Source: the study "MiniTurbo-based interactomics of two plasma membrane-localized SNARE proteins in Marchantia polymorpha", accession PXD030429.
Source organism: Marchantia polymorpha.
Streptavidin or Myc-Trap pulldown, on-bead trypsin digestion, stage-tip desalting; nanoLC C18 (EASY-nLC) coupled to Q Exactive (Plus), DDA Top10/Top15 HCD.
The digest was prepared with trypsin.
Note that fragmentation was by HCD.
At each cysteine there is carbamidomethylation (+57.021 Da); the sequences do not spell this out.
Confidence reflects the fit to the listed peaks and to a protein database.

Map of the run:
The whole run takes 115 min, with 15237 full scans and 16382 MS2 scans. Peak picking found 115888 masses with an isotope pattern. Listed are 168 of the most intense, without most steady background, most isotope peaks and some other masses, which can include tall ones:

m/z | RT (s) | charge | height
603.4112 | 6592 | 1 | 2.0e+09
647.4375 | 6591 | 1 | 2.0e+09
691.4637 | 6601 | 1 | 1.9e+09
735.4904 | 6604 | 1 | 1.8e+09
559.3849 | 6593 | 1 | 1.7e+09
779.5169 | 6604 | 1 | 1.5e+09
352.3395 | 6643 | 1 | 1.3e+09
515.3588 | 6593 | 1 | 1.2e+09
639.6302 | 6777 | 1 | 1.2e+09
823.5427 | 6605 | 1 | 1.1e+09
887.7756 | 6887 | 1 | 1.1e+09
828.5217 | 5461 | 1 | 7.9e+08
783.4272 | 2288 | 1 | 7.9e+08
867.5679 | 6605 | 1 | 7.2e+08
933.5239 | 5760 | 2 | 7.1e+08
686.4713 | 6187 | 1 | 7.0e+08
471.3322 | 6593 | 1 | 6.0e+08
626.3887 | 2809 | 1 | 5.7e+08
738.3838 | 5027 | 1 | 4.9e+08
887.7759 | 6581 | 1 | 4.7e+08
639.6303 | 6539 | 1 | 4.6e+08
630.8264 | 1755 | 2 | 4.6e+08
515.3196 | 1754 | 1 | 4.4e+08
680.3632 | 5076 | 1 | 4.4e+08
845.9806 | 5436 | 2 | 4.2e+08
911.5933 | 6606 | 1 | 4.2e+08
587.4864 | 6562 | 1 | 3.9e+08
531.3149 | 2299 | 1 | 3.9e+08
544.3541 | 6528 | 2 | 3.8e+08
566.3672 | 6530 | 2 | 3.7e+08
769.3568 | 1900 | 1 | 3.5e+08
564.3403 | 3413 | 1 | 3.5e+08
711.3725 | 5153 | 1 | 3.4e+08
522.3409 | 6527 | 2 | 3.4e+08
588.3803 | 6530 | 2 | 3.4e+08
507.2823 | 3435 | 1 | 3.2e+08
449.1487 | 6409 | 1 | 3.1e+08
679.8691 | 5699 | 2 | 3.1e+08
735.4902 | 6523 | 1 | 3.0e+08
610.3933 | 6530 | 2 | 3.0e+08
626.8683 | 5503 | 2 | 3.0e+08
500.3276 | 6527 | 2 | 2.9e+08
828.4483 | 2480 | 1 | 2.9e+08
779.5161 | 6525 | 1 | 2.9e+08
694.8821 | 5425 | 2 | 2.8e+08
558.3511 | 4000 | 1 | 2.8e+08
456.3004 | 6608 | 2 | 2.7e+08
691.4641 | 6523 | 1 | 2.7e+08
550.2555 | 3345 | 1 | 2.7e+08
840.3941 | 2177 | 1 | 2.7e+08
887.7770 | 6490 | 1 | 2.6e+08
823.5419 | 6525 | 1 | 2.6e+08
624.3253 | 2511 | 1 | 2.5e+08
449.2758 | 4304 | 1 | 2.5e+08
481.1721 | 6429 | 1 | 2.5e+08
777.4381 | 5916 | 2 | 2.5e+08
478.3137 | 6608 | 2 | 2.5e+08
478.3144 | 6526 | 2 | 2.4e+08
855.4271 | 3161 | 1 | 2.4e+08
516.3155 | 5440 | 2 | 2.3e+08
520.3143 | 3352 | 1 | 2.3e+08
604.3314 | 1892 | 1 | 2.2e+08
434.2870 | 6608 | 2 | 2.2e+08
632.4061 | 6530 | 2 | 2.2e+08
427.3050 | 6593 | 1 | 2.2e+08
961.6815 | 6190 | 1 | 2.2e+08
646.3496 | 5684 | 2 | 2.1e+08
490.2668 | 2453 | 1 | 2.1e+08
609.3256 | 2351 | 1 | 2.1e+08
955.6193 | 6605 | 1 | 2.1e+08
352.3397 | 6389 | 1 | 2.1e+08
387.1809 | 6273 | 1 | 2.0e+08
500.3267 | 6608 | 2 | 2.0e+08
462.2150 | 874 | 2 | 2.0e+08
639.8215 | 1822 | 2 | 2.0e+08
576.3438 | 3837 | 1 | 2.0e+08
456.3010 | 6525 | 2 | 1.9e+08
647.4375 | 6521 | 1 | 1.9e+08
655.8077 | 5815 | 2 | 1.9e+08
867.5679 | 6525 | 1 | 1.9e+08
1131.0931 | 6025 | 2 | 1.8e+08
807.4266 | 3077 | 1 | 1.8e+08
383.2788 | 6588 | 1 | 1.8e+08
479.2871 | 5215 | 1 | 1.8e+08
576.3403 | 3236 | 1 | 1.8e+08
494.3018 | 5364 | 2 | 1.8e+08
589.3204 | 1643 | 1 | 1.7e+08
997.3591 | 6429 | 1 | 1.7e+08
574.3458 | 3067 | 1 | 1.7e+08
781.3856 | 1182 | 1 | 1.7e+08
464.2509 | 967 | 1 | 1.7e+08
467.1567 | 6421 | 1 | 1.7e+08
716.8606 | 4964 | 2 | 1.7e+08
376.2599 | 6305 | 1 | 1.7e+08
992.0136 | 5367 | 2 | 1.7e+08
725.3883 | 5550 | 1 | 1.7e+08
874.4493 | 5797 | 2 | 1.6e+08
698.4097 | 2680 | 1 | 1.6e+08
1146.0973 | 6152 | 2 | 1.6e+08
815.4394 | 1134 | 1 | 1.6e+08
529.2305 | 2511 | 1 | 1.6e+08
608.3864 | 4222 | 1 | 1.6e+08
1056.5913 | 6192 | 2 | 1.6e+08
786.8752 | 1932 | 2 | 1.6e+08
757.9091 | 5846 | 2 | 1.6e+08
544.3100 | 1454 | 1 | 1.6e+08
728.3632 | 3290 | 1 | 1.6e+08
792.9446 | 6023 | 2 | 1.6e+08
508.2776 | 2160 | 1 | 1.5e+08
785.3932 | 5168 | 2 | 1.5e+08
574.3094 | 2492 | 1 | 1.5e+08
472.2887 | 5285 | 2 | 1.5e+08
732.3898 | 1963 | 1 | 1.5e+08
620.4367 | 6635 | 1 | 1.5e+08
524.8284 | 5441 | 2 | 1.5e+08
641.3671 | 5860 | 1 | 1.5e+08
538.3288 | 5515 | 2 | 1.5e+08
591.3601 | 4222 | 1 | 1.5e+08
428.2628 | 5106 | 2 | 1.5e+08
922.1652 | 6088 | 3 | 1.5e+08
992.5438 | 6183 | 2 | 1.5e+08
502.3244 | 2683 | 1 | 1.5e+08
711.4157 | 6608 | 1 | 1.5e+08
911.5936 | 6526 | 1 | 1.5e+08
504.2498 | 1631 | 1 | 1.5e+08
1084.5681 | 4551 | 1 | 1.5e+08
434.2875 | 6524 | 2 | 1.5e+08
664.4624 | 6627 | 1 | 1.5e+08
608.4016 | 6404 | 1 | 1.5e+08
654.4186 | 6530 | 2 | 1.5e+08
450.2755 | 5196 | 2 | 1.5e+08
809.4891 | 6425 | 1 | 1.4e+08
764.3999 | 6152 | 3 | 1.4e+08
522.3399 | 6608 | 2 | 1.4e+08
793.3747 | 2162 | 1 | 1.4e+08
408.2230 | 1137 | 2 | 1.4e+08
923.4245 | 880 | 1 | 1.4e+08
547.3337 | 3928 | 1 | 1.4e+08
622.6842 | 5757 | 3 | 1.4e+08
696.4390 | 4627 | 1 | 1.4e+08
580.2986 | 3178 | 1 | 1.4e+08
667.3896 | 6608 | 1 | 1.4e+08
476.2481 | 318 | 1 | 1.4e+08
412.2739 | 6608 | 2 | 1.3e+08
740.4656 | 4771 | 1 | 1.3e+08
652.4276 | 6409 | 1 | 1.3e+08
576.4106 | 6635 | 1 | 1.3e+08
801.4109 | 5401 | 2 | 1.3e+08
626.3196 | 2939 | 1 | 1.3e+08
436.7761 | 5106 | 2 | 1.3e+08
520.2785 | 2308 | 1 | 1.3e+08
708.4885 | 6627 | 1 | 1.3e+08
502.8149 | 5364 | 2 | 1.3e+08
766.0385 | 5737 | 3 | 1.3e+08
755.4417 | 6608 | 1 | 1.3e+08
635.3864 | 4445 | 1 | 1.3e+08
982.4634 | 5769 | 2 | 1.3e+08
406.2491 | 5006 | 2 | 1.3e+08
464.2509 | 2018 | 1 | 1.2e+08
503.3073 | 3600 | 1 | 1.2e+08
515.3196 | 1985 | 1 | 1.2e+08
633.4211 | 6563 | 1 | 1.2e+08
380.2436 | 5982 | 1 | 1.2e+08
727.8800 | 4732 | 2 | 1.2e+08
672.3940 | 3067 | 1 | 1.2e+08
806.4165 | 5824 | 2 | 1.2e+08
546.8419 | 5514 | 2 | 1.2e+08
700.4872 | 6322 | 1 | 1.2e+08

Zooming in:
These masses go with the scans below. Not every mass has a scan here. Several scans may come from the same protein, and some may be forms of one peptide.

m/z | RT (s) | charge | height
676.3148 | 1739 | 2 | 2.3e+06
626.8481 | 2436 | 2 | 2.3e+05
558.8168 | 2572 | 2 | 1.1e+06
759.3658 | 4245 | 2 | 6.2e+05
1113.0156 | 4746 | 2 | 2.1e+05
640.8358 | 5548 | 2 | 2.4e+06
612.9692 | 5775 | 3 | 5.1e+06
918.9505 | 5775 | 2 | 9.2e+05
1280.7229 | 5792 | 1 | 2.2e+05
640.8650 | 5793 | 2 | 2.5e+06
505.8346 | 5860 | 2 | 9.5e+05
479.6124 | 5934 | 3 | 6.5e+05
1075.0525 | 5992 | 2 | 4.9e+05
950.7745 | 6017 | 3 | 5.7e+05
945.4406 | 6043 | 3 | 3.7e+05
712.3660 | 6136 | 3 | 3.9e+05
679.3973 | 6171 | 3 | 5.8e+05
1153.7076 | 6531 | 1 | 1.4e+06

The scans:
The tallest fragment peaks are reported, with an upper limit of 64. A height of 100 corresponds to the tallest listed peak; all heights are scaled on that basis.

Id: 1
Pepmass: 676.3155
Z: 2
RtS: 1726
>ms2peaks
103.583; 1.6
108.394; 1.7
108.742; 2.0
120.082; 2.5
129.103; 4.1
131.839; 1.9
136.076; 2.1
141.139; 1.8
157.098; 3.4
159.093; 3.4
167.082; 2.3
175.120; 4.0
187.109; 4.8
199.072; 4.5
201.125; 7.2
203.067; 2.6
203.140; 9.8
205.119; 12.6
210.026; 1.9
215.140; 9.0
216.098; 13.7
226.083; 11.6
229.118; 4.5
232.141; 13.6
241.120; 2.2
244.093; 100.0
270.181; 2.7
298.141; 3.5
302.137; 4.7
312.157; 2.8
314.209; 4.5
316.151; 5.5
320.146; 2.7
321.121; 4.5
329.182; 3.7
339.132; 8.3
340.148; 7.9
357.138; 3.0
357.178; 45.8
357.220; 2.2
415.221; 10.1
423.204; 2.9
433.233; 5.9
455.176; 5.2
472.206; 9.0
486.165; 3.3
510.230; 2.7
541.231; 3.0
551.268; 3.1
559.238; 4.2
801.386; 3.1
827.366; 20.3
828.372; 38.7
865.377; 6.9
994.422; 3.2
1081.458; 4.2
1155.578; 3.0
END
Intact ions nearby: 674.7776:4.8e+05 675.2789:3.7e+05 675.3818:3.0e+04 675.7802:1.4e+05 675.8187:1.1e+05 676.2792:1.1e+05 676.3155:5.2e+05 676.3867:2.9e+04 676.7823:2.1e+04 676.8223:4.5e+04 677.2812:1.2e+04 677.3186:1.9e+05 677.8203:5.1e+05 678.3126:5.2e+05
Candidates, best first:
* VGLSEGEQQTM(+15.99)R at M+1 (confidence 50%)
What each peak is: 129.103 a2; 157.098 b2; 175.120 y1; 270.181 b3; 357.220 b4; 423.204 y3; 541.231 y9(2+); 551.268 y4; 801.386 y7-CH4SO; 865.377 y7; 994.422 y8; 1081.458 y9

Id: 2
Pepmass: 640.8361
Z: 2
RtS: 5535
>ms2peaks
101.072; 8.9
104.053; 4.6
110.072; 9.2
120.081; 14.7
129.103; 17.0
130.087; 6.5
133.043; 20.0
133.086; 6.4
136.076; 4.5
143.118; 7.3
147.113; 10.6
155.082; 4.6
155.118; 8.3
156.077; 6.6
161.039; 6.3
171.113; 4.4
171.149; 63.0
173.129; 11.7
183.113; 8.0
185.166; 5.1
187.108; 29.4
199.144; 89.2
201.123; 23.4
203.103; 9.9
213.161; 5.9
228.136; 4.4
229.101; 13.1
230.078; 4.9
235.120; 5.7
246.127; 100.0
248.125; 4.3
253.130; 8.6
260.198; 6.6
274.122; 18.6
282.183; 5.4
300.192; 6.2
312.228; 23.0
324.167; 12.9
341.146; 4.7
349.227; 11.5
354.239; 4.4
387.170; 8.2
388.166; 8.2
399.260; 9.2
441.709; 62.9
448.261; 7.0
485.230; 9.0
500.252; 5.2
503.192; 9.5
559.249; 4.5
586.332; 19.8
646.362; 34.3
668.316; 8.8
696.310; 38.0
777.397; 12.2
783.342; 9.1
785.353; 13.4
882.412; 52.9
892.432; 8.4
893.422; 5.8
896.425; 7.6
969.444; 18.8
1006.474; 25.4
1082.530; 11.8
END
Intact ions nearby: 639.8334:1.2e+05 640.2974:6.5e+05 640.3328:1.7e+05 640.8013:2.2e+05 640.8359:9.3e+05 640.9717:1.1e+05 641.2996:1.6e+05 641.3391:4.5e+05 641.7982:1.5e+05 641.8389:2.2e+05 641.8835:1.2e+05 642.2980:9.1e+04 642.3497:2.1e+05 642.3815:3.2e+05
Candidates, best first:
* VVLSPGGEAFHPA (confidence 99%)
What each peak is: 110.072 H immonium; 120.081 F immonium; 155.082 PG internal; 171.149 a2; 173.129 LS-CO internal; 183.113 LS-H2O internal; 185.166 VL-CO internal; 187.108 y2; 199.144 b2; 201.123 LS internal; 213.161 VL internal; 235.120 HP internal; 282.183 VLS-H2O internal; 300.192 VLS internal; 312.228 b3; 324.167 y3; 341.146 PGGE internal; 399.260 b4; 441.709 y9(2+); 485.230 y10(2+); 559.249 PGGEAF internal; 785.353 y8; 882.412 y9; 969.444 y10; 1082.530 y11

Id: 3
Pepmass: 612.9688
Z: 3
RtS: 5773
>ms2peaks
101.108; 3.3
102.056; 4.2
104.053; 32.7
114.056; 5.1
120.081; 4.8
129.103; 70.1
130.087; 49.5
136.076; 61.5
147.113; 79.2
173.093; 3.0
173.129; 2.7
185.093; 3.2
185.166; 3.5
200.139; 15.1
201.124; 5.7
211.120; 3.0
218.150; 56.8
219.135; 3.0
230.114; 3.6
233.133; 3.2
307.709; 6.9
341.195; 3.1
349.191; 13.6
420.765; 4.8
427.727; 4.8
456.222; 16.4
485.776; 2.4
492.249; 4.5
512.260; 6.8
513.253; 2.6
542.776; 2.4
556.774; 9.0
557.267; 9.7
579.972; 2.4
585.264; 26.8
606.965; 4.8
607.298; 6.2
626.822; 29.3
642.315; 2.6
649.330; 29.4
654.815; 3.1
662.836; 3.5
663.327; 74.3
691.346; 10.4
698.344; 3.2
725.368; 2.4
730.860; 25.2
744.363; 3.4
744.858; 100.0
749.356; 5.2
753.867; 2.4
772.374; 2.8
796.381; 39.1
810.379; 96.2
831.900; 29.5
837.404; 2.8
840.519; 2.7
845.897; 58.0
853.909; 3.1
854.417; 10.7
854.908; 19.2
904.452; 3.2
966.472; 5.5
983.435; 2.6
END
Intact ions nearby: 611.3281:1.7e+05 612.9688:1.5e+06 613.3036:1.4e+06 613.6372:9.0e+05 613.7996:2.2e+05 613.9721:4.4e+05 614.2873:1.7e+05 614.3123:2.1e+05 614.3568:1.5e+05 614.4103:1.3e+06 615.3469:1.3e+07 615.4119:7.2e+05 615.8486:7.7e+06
Candidates, best first:
* (+42.01)-AARDELREENVYMAK (confidence 99%)
What each peak is: 101.108 K immonium; 102.056 E immonium; 104.053 M immonium; 114.056 b1; 129.103 y1-H2O; 130.087 y1-NH3; 136.076 Y immonium; 147.113 y1; 185.093 b2; 200.139 y2-H2O; 201.124 y2-NH3; 218.150 y2; 341.195 b3; 349.191 y3; 427.727 b7(2+); 456.222 b4; 492.249 b8(2+); 512.260 y4; 556.774 b9(2+); 557.267 a5; 585.264 b5; 606.965 parent-H2O(3+); 607.298 parent-NH3(3+); 626.822 y10(2+); 654.815 b11-NH3(2+); 663.327 b11(2+); 691.346 y11(2+); 698.344 b6; 725.368 y6; 744.858 b12(2+); 810.379 b13(2+); 845.897 b14(2+); 853.909 y14-NH3(2+); 854.417 y7; 966.472 b8-NH3

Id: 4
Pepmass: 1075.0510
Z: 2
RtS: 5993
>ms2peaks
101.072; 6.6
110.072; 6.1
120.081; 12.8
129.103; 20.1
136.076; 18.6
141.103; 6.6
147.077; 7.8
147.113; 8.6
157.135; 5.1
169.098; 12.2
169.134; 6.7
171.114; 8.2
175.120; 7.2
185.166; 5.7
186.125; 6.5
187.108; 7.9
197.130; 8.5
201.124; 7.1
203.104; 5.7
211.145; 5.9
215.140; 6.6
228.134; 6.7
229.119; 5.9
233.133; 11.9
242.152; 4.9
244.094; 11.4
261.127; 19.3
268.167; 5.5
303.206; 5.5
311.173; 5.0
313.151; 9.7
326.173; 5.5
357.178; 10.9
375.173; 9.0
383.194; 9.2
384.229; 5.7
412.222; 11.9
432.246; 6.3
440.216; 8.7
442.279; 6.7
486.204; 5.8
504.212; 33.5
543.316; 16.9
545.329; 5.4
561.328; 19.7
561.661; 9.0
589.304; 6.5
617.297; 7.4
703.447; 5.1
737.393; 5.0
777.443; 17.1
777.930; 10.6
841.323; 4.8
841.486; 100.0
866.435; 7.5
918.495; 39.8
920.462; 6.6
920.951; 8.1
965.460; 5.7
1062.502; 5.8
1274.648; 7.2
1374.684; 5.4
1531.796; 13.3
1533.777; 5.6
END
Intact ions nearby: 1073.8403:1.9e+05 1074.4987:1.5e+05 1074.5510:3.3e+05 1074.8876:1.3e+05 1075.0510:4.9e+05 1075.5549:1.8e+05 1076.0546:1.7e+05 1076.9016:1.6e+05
Candidates, best first: no peptide assigned

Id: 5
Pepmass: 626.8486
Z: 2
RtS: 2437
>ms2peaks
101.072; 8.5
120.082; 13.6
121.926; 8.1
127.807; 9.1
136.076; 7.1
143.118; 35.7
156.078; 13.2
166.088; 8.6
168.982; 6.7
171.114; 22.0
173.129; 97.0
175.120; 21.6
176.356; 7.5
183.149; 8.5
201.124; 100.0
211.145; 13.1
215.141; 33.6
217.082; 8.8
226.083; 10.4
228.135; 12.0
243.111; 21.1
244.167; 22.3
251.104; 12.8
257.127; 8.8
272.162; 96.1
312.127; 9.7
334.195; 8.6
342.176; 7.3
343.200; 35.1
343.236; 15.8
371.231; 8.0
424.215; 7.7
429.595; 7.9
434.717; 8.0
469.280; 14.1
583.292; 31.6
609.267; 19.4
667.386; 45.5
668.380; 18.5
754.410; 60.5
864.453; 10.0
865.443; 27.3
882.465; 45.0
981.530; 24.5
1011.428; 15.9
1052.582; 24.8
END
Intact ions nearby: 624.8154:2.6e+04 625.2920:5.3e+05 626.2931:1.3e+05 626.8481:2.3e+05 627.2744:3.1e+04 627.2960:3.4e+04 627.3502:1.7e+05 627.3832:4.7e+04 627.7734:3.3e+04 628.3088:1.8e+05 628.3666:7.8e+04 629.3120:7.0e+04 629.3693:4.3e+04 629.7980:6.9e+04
Candidates, best first:
* SIAVQSPTGPAPK (confidence 99%)
What each peak is: 101.072 Q immonium; 143.118 AV-CO internal; 171.114 AV internal; 173.129 a2; 201.124 b2; 228.135 VQ internal; 244.167 y2; 272.162 b3; 334.195 y7(2+); 343.236 a4; 371.231 b4; 469.280 y5; 667.386 y7; 754.410 y8; 864.453 y9-H2O; 865.443 y9-NH3; 882.465 y9; 981.530 y10; 1052.582 y11

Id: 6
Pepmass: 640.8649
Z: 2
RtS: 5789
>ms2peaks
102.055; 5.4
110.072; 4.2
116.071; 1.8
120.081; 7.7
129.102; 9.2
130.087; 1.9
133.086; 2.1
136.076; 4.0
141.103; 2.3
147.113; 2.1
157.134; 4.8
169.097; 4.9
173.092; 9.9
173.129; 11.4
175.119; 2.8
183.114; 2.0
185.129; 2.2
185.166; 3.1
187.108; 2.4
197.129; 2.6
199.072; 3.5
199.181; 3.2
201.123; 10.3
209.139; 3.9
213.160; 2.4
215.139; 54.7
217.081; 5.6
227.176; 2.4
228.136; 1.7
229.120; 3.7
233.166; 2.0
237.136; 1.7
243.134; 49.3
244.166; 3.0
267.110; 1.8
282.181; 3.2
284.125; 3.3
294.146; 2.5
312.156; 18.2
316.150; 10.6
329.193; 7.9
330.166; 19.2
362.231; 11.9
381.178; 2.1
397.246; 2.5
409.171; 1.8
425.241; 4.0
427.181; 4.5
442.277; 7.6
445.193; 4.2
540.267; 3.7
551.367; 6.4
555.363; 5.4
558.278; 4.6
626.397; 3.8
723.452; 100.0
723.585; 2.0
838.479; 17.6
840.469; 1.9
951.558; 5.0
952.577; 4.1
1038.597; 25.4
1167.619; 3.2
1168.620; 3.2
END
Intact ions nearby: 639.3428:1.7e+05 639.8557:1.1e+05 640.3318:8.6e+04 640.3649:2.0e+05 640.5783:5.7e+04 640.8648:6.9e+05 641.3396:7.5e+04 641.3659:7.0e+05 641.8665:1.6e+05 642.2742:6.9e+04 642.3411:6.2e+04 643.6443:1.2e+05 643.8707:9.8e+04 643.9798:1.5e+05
Candidates, best first:
* IESLDPALLRPG (confidence 99%)
What each peak is: 102.055 E immonium; 141.103 PA-CO internal; 157.134 AL-CO internal; 169.097 PA internal; 173.092 y2; 173.129 SL-CO internal; 183.114 SL-H2O internal; 185.129 AL internal; 199.072 ES-H2O internal; 199.181 LL-CO internal; 201.123 SL internal; 215.139 a2; 217.081 ES internal; 227.176 LL internal; 229.120 LD internal; 243.134 b2; 282.181 PAL internal; 284.125 DPA internal; 312.156 b3-H2O; 316.150 SLD internal; 329.193 y3; 330.166 b3; 362.231 y7(2+); 425.241 b4-H2O; 442.277 y4; 445.193 ESLD internal; 540.267 b5-H2O; 551.367 PALLR internal; 555.363 y5; 558.278 b5; 626.397 y6; 723.452 y7; 838.479 y8; 951.558 y9; 1038.597 y10

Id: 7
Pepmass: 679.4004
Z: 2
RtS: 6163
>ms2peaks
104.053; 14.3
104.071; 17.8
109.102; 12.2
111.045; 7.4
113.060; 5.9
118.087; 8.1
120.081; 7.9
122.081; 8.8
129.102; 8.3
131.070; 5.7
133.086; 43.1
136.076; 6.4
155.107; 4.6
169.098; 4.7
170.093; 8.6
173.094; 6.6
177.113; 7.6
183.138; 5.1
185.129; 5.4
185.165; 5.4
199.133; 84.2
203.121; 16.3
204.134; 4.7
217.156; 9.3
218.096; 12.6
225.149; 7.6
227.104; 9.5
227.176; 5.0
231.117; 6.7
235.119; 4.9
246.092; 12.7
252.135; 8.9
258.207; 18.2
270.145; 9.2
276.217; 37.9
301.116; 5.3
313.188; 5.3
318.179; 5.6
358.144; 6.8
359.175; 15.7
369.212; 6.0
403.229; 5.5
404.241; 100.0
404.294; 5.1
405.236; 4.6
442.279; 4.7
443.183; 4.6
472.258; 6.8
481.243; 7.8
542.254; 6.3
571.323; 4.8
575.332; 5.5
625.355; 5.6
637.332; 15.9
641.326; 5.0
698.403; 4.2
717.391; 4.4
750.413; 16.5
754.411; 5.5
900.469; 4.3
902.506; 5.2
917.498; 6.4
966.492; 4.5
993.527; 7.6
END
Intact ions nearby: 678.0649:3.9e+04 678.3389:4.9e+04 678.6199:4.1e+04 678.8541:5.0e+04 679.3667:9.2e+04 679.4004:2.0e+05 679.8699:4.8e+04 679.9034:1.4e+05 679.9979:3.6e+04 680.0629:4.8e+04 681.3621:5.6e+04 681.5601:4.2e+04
Candidates, best first: not identified
A peptide near this m/z would explain some peaks: NMIIVPEMIGSVIGVYNGK (3+, m/z 678.70): 204.134 y2; 246.092 b2; 318.179 y3; 359.175 b3; 472.258 b4; 481.243 y4; 571.323 b5; 637.332 y6; 750.413 y7

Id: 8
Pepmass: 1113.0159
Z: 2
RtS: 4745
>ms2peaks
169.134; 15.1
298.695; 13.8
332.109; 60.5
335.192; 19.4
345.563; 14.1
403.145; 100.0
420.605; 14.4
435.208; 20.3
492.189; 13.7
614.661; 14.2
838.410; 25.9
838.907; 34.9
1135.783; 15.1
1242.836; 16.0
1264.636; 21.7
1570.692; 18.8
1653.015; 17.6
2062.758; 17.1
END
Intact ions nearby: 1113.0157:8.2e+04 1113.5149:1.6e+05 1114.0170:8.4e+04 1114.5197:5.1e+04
Candidates, best first:
* (+42.01)-SSDAFPVESNGLSESGNGLSTK (confidence 60%)
What each peak is: 332.109 b3; 335.192 y3; 403.145 b4; 838.410 y17(2+); 838.907 y17(2+) isotope

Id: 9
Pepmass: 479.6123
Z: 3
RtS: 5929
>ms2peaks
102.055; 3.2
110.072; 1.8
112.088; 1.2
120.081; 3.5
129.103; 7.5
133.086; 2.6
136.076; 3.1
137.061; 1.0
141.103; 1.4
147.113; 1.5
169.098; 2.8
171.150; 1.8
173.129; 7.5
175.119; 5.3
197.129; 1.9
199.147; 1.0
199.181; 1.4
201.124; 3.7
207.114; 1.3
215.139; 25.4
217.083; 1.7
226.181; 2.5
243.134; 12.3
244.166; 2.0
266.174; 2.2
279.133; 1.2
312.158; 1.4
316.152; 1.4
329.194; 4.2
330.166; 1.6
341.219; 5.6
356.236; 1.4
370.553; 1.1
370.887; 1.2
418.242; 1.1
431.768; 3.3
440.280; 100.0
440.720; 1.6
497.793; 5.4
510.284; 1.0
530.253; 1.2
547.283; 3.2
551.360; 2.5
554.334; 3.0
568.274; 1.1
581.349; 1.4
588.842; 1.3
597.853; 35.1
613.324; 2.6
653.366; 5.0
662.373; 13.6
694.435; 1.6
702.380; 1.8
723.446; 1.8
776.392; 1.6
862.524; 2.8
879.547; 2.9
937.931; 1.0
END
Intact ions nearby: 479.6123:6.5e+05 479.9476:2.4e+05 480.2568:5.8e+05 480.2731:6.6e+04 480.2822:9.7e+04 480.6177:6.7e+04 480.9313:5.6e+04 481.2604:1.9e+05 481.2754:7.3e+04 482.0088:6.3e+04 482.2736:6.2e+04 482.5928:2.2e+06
Against scan 6, this peptide measures about 156.10 Da heavier. The peaks in common include scan 6's b2 and b3. Shifted by that mass, divided by the ion's charge: scan 6's y2 to 329.194 (y3 here), y7 to 879.547 (y8 here), y7(2+) to 440.280 (y8(2+) here).
Candidates, best first:
* IESLDPALLRPGR (confidence 99%)
What each peak is: 102.055 E immonium; 112.088 R-NH3 immonium; 141.103 PA-CO internal; 169.098 PA internal; 173.129 SL-CO internal; 175.119 y1; 201.124 SL internal; 215.139 a2; 217.083 ES internal; 243.134 b2; 312.158 b3-H2O; 316.152 SLD internal; 329.194 y3; 330.166 b3; 356.236 y6(2+); 431.768 y8-NH3(2+); 440.280 y8(2+); 497.793 y9(2+); 554.334 y10(2+); 581.349 y5-NH3; 588.842 y11-H2O(2+); 597.853 y11(2+); 653.366 y12-H2O(2+); 662.373 y12(2+); 694.435 y6-NH3; 862.524 y8-NH3; 879.547 y8

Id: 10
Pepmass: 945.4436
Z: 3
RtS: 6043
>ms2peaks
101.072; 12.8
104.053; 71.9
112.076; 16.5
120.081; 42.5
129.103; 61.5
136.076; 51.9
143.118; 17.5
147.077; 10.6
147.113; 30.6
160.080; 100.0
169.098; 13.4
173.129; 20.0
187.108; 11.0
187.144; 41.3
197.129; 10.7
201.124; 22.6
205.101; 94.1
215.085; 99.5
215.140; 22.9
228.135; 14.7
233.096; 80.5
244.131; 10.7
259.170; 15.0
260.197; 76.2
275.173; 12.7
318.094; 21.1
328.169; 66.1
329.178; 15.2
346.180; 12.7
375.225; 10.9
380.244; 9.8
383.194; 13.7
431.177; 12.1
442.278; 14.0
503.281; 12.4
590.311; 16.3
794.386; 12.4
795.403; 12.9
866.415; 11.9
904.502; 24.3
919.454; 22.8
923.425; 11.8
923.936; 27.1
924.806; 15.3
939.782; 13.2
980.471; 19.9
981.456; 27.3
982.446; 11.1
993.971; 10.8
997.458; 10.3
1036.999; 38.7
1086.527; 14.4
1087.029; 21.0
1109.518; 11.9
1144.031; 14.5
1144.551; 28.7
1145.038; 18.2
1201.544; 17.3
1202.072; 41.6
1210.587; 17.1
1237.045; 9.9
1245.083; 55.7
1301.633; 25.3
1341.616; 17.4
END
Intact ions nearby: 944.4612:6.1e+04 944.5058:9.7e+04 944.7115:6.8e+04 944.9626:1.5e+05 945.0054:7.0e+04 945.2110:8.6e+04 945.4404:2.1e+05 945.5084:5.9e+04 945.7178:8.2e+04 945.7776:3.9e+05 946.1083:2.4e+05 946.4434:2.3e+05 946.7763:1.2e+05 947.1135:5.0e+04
Candidates, best first:
* MTLSDDVNLEEFVMTKDEFSGADIK (confidence 99%)
What each peak is: 104.053 M immonium; 120.081 F immonium; 129.103 y1-H2O; 147.113 y1; 173.129 LS-CO internal; 187.144 TL-CO internal; 197.129 TL-H2O internal; 201.124 LS internal; 205.101 a2; 215.085 b2-H2O; 215.140 TL internal; 228.135 NL internal; 233.096 b2; 244.131 KD internal; 260.197 y2; 318.094 SDD internal; 328.169 b3-H2O; 346.180 b3; 375.225 y3; 431.177 LSDD internal; 503.281 y5; 590.311 y6; 794.386 y14(2+); 866.415 y8; 923.425 y16(2+); 939.782 parent-NH3(3+); 981.456 y9; 1036.999 y18(2+); 1086.527 y19(2+); 1087.029 y19(2+) isotope; 1144.031 y20(2+); 1201.544 y21(2+); 1210.587 y11; 1245.083 y22(2+); 1301.633 y23(2+); 1341.616 y12

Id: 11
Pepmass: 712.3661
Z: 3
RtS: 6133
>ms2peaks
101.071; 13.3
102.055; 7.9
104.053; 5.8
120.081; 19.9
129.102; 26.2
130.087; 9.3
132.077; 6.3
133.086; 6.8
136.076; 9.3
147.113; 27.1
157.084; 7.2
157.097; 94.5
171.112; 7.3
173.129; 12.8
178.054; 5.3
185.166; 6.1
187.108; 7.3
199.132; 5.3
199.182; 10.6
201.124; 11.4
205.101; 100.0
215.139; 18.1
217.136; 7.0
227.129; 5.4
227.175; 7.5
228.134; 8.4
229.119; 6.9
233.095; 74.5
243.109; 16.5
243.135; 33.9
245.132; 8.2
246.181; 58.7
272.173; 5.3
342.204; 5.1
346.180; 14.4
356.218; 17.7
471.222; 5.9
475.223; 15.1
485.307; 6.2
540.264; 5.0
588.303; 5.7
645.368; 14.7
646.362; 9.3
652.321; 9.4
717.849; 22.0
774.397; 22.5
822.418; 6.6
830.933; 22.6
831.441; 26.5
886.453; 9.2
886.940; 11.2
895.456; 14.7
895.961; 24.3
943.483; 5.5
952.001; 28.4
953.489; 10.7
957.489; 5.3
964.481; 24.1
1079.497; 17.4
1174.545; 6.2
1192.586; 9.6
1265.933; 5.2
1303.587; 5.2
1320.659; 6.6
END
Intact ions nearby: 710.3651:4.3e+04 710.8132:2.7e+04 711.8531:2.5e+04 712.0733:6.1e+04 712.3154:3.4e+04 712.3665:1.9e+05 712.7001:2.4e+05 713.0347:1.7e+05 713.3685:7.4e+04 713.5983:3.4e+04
Candidates, best first:
* TMLELLNQLDGFDARGDVK (confidence 99%)
What each peak is: 101.071 Q immonium; 102.055 E immonium; 104.053 M immonium; 120.081 F immonium; 129.102 y1-H2O; 130.087 y1-NH3; 147.113 y1; 199.182 LL-CO internal; 201.124 LD-CO internal; 205.101 a2; 215.139 LE-CO internal; 217.136 ML-CO internal; 227.175 LL internal; 228.134 LN internal; 229.119 LD internal; 233.095 b2; 243.109 NQ internal; 243.135 LE internal; 245.132 ML internal; 246.181 y2; 346.180 b3; 356.218 LEL internal; 471.222 NQLD internal; 475.223 b4; 540.264 y10(2+); 588.303 b5; 645.368 y6; 652.321 y12-NH3(2+); 717.849 y13(2+); 774.397 y14(2+); 822.418 y15-NH3(2+); 830.933 y15(2+); 831.441 y15(2+) isotope; 886.453 y16-H2O(2+); 886.940 y16-NH3(2+); 895.456 y16(2+); 895.961 y16(2+) isotope; 943.483 b8; 952.001 y17(2+); 964.481 y9; 1079.497 y10; 1192.586 y11; 1320.659 y12

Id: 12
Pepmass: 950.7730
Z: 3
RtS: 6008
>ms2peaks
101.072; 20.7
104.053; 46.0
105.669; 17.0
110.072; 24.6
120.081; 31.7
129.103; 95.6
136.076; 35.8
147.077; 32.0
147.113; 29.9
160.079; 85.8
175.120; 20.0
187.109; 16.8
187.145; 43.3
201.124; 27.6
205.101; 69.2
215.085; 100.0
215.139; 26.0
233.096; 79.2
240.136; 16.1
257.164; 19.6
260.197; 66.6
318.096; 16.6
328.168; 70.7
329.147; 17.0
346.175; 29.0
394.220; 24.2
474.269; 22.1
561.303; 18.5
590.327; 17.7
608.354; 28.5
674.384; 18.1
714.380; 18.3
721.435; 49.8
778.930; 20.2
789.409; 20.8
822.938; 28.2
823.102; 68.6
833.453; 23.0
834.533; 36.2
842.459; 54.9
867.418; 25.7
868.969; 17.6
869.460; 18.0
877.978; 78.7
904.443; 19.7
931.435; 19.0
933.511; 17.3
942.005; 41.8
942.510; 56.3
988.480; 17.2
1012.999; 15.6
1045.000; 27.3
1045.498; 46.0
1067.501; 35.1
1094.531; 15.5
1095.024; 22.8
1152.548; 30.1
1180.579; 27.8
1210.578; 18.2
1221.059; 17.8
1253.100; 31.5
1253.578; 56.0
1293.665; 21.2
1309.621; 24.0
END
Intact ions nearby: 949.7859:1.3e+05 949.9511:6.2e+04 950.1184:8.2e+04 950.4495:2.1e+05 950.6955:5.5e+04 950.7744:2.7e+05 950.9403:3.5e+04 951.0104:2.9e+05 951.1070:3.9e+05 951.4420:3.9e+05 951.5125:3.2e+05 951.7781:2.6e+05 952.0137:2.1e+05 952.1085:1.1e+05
Compared with scan 10, this peptide measures about 15.99 Da heavier. Shared peaks include scan 10's b2, b3, y1, y2 and y11. Shifted by that mass, divided by the ion's charge: scan 10's y16(2+) to 931.435, y18(2+) to 1045.000, y19(2+) to 1094.531, y23(2+) to 1309.621.
Candidates, best first:
* MTLSDDVNLEEFVM(+15.99)TKDEFSGADIK (confidence 90%)
What each peak is: 104.053 M immonium; 120.081 F immonium; 129.103 y1-H2O; 147.113 y1; 205.101 a2; 215.085 b2-H2O; 233.096 b2; 260.197 y2; 318.096 SDD internal; 328.168 b3-H2O; 329.147 DVN internal; 346.175 b3; 931.435 y16(2+); 1012.999 y18-CH4SO(2+); 1045.000 y18(2+); 1045.498 y18(2+) isotope; 1094.531 y19(2+); 1095.024 y19(2+) isotope; 1210.578 y11; 1309.621 y23(2+)

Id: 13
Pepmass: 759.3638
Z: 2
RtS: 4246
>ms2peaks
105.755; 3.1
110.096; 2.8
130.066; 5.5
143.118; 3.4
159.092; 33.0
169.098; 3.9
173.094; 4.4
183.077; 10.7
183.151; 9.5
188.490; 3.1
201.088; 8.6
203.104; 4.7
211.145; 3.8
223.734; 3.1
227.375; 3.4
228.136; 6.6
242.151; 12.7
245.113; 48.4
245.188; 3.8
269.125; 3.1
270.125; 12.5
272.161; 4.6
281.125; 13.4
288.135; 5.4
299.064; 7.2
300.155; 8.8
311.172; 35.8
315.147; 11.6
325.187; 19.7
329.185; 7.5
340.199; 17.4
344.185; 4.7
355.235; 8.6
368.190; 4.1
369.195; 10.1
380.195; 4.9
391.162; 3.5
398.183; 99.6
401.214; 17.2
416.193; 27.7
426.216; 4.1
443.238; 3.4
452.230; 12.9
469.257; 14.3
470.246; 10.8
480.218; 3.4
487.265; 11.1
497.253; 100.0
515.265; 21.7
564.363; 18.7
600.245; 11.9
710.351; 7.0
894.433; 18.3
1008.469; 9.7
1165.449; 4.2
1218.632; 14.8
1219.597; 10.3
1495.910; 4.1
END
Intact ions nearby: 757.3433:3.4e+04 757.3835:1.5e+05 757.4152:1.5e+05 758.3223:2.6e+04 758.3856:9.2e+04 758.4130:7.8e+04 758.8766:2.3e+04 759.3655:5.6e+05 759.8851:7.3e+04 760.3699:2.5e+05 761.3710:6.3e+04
Candidates, best first: not identified

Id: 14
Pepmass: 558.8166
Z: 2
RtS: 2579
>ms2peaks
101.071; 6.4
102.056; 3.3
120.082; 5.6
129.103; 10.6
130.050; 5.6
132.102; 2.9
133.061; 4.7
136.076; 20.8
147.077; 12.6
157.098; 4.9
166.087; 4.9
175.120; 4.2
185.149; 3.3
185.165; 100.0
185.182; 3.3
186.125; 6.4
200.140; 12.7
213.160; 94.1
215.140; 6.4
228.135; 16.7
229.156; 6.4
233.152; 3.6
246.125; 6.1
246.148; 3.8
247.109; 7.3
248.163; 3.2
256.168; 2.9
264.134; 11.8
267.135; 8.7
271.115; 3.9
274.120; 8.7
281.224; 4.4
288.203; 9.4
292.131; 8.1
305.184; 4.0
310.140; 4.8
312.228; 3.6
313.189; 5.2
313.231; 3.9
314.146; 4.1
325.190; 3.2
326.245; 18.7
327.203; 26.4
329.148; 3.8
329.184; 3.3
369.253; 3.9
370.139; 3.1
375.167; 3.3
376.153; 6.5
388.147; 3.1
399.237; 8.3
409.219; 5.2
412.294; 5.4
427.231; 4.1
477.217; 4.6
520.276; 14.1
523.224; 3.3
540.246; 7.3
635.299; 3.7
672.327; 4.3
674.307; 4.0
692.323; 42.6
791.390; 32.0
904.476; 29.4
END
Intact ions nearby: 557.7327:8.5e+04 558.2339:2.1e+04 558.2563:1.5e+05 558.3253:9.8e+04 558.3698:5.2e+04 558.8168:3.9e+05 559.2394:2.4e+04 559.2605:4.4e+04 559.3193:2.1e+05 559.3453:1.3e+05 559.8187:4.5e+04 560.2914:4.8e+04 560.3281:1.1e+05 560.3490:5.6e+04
Candidates, best first:
* LVIVGDGGTGKT (confidence 99%)
What each peak is: 102.056 y1-H2O; 129.103 VG-CO internal; 157.098 VG internal; 185.165 a2; 186.125 GK internal; 213.160 b2; 248.163 y2; 305.184 y3; 312.228 VIV internal; 326.245 b3; 329.148 VGDG internal; 369.253 VIVG internal; 520.276 y6; 635.299 y7; 674.307 y8-H2O; 692.323 y8; 791.390 y9; 904.476 y10

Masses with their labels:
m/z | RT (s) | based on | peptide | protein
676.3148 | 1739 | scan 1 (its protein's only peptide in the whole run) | VGLSEGEQQTM(+15.99)R at M+1 (uncertain) | Glycosyltransferase family 92 protein (A0A176WP82), if the peptide is right (rests on one peptide)
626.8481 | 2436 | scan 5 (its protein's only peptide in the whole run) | SIAVQSPTGPAPK | SUN domain-containing protein (A0AAF6BE61) (rests on one peptide)
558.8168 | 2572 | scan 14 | LVIVGDGGTGKT | GTP-binding nuclear protein (A0A2R6WVA3)
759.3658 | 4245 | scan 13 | not assigned | -
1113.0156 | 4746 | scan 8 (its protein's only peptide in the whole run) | (+42.01)-SSDAFPVESNGLSESGNGLSTK (uncertain) | Uncharacterized protein (A0A176VZX2), if the peptide is right (rests on one peptide)
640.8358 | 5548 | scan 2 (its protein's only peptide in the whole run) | VVLSPGGEAFHPA | Small ribosomal subunit protein mS35 mitochondrial conserved domain-containing protein (A0A176W0J8) (rests on one peptide)
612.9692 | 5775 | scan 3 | (+42.01)-AARDELREENVYMAK | 14-3-3 domain-containing protein (A0A176VJA6)
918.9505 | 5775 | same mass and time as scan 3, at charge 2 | (+42.01)-AARDELREENVYMAK | 14-3-3 domain-containing protein (A0A176VJA6)
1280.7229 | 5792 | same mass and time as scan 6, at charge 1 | IESLDPALLRPG | AAA+ ATPase domain-containing protein (A0A176WL91)
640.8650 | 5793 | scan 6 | IESLDPALLRPG | AAA+ ATPase domain-containing protein (A0A176WL91)
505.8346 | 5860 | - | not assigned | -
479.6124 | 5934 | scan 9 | IESLDPALLRPGR | AAA+ ATPase domain-containing protein (A0A176WL91)
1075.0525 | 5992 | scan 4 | not assigned | -
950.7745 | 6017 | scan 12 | MTLSDDVNLEEFVM(+15.99)TKDEFSGADIK | AAA+ ATPase domain-containing protein (A0A176WL91)
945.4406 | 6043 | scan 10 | MTLSDDVNLEEFVMTKDEFSGADIK | AAA+ ATPase domain-containing protein (A0A176WL91)
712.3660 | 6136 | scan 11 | TMLELLNQLDGFDARGDVK | AAA+ ATPase domain-containing protein (A0A176WL91)
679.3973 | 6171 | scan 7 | not assigned | -
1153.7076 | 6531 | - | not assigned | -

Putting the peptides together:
- Scans 6, 9, 10, 11 and 12: 4 peptides of AAA+ ATPase domain-containing protein (AXG93_1952s1040, A0A176WL91). These scans cover residues 312-330, 338-350 and 376-400 of its 444 residues.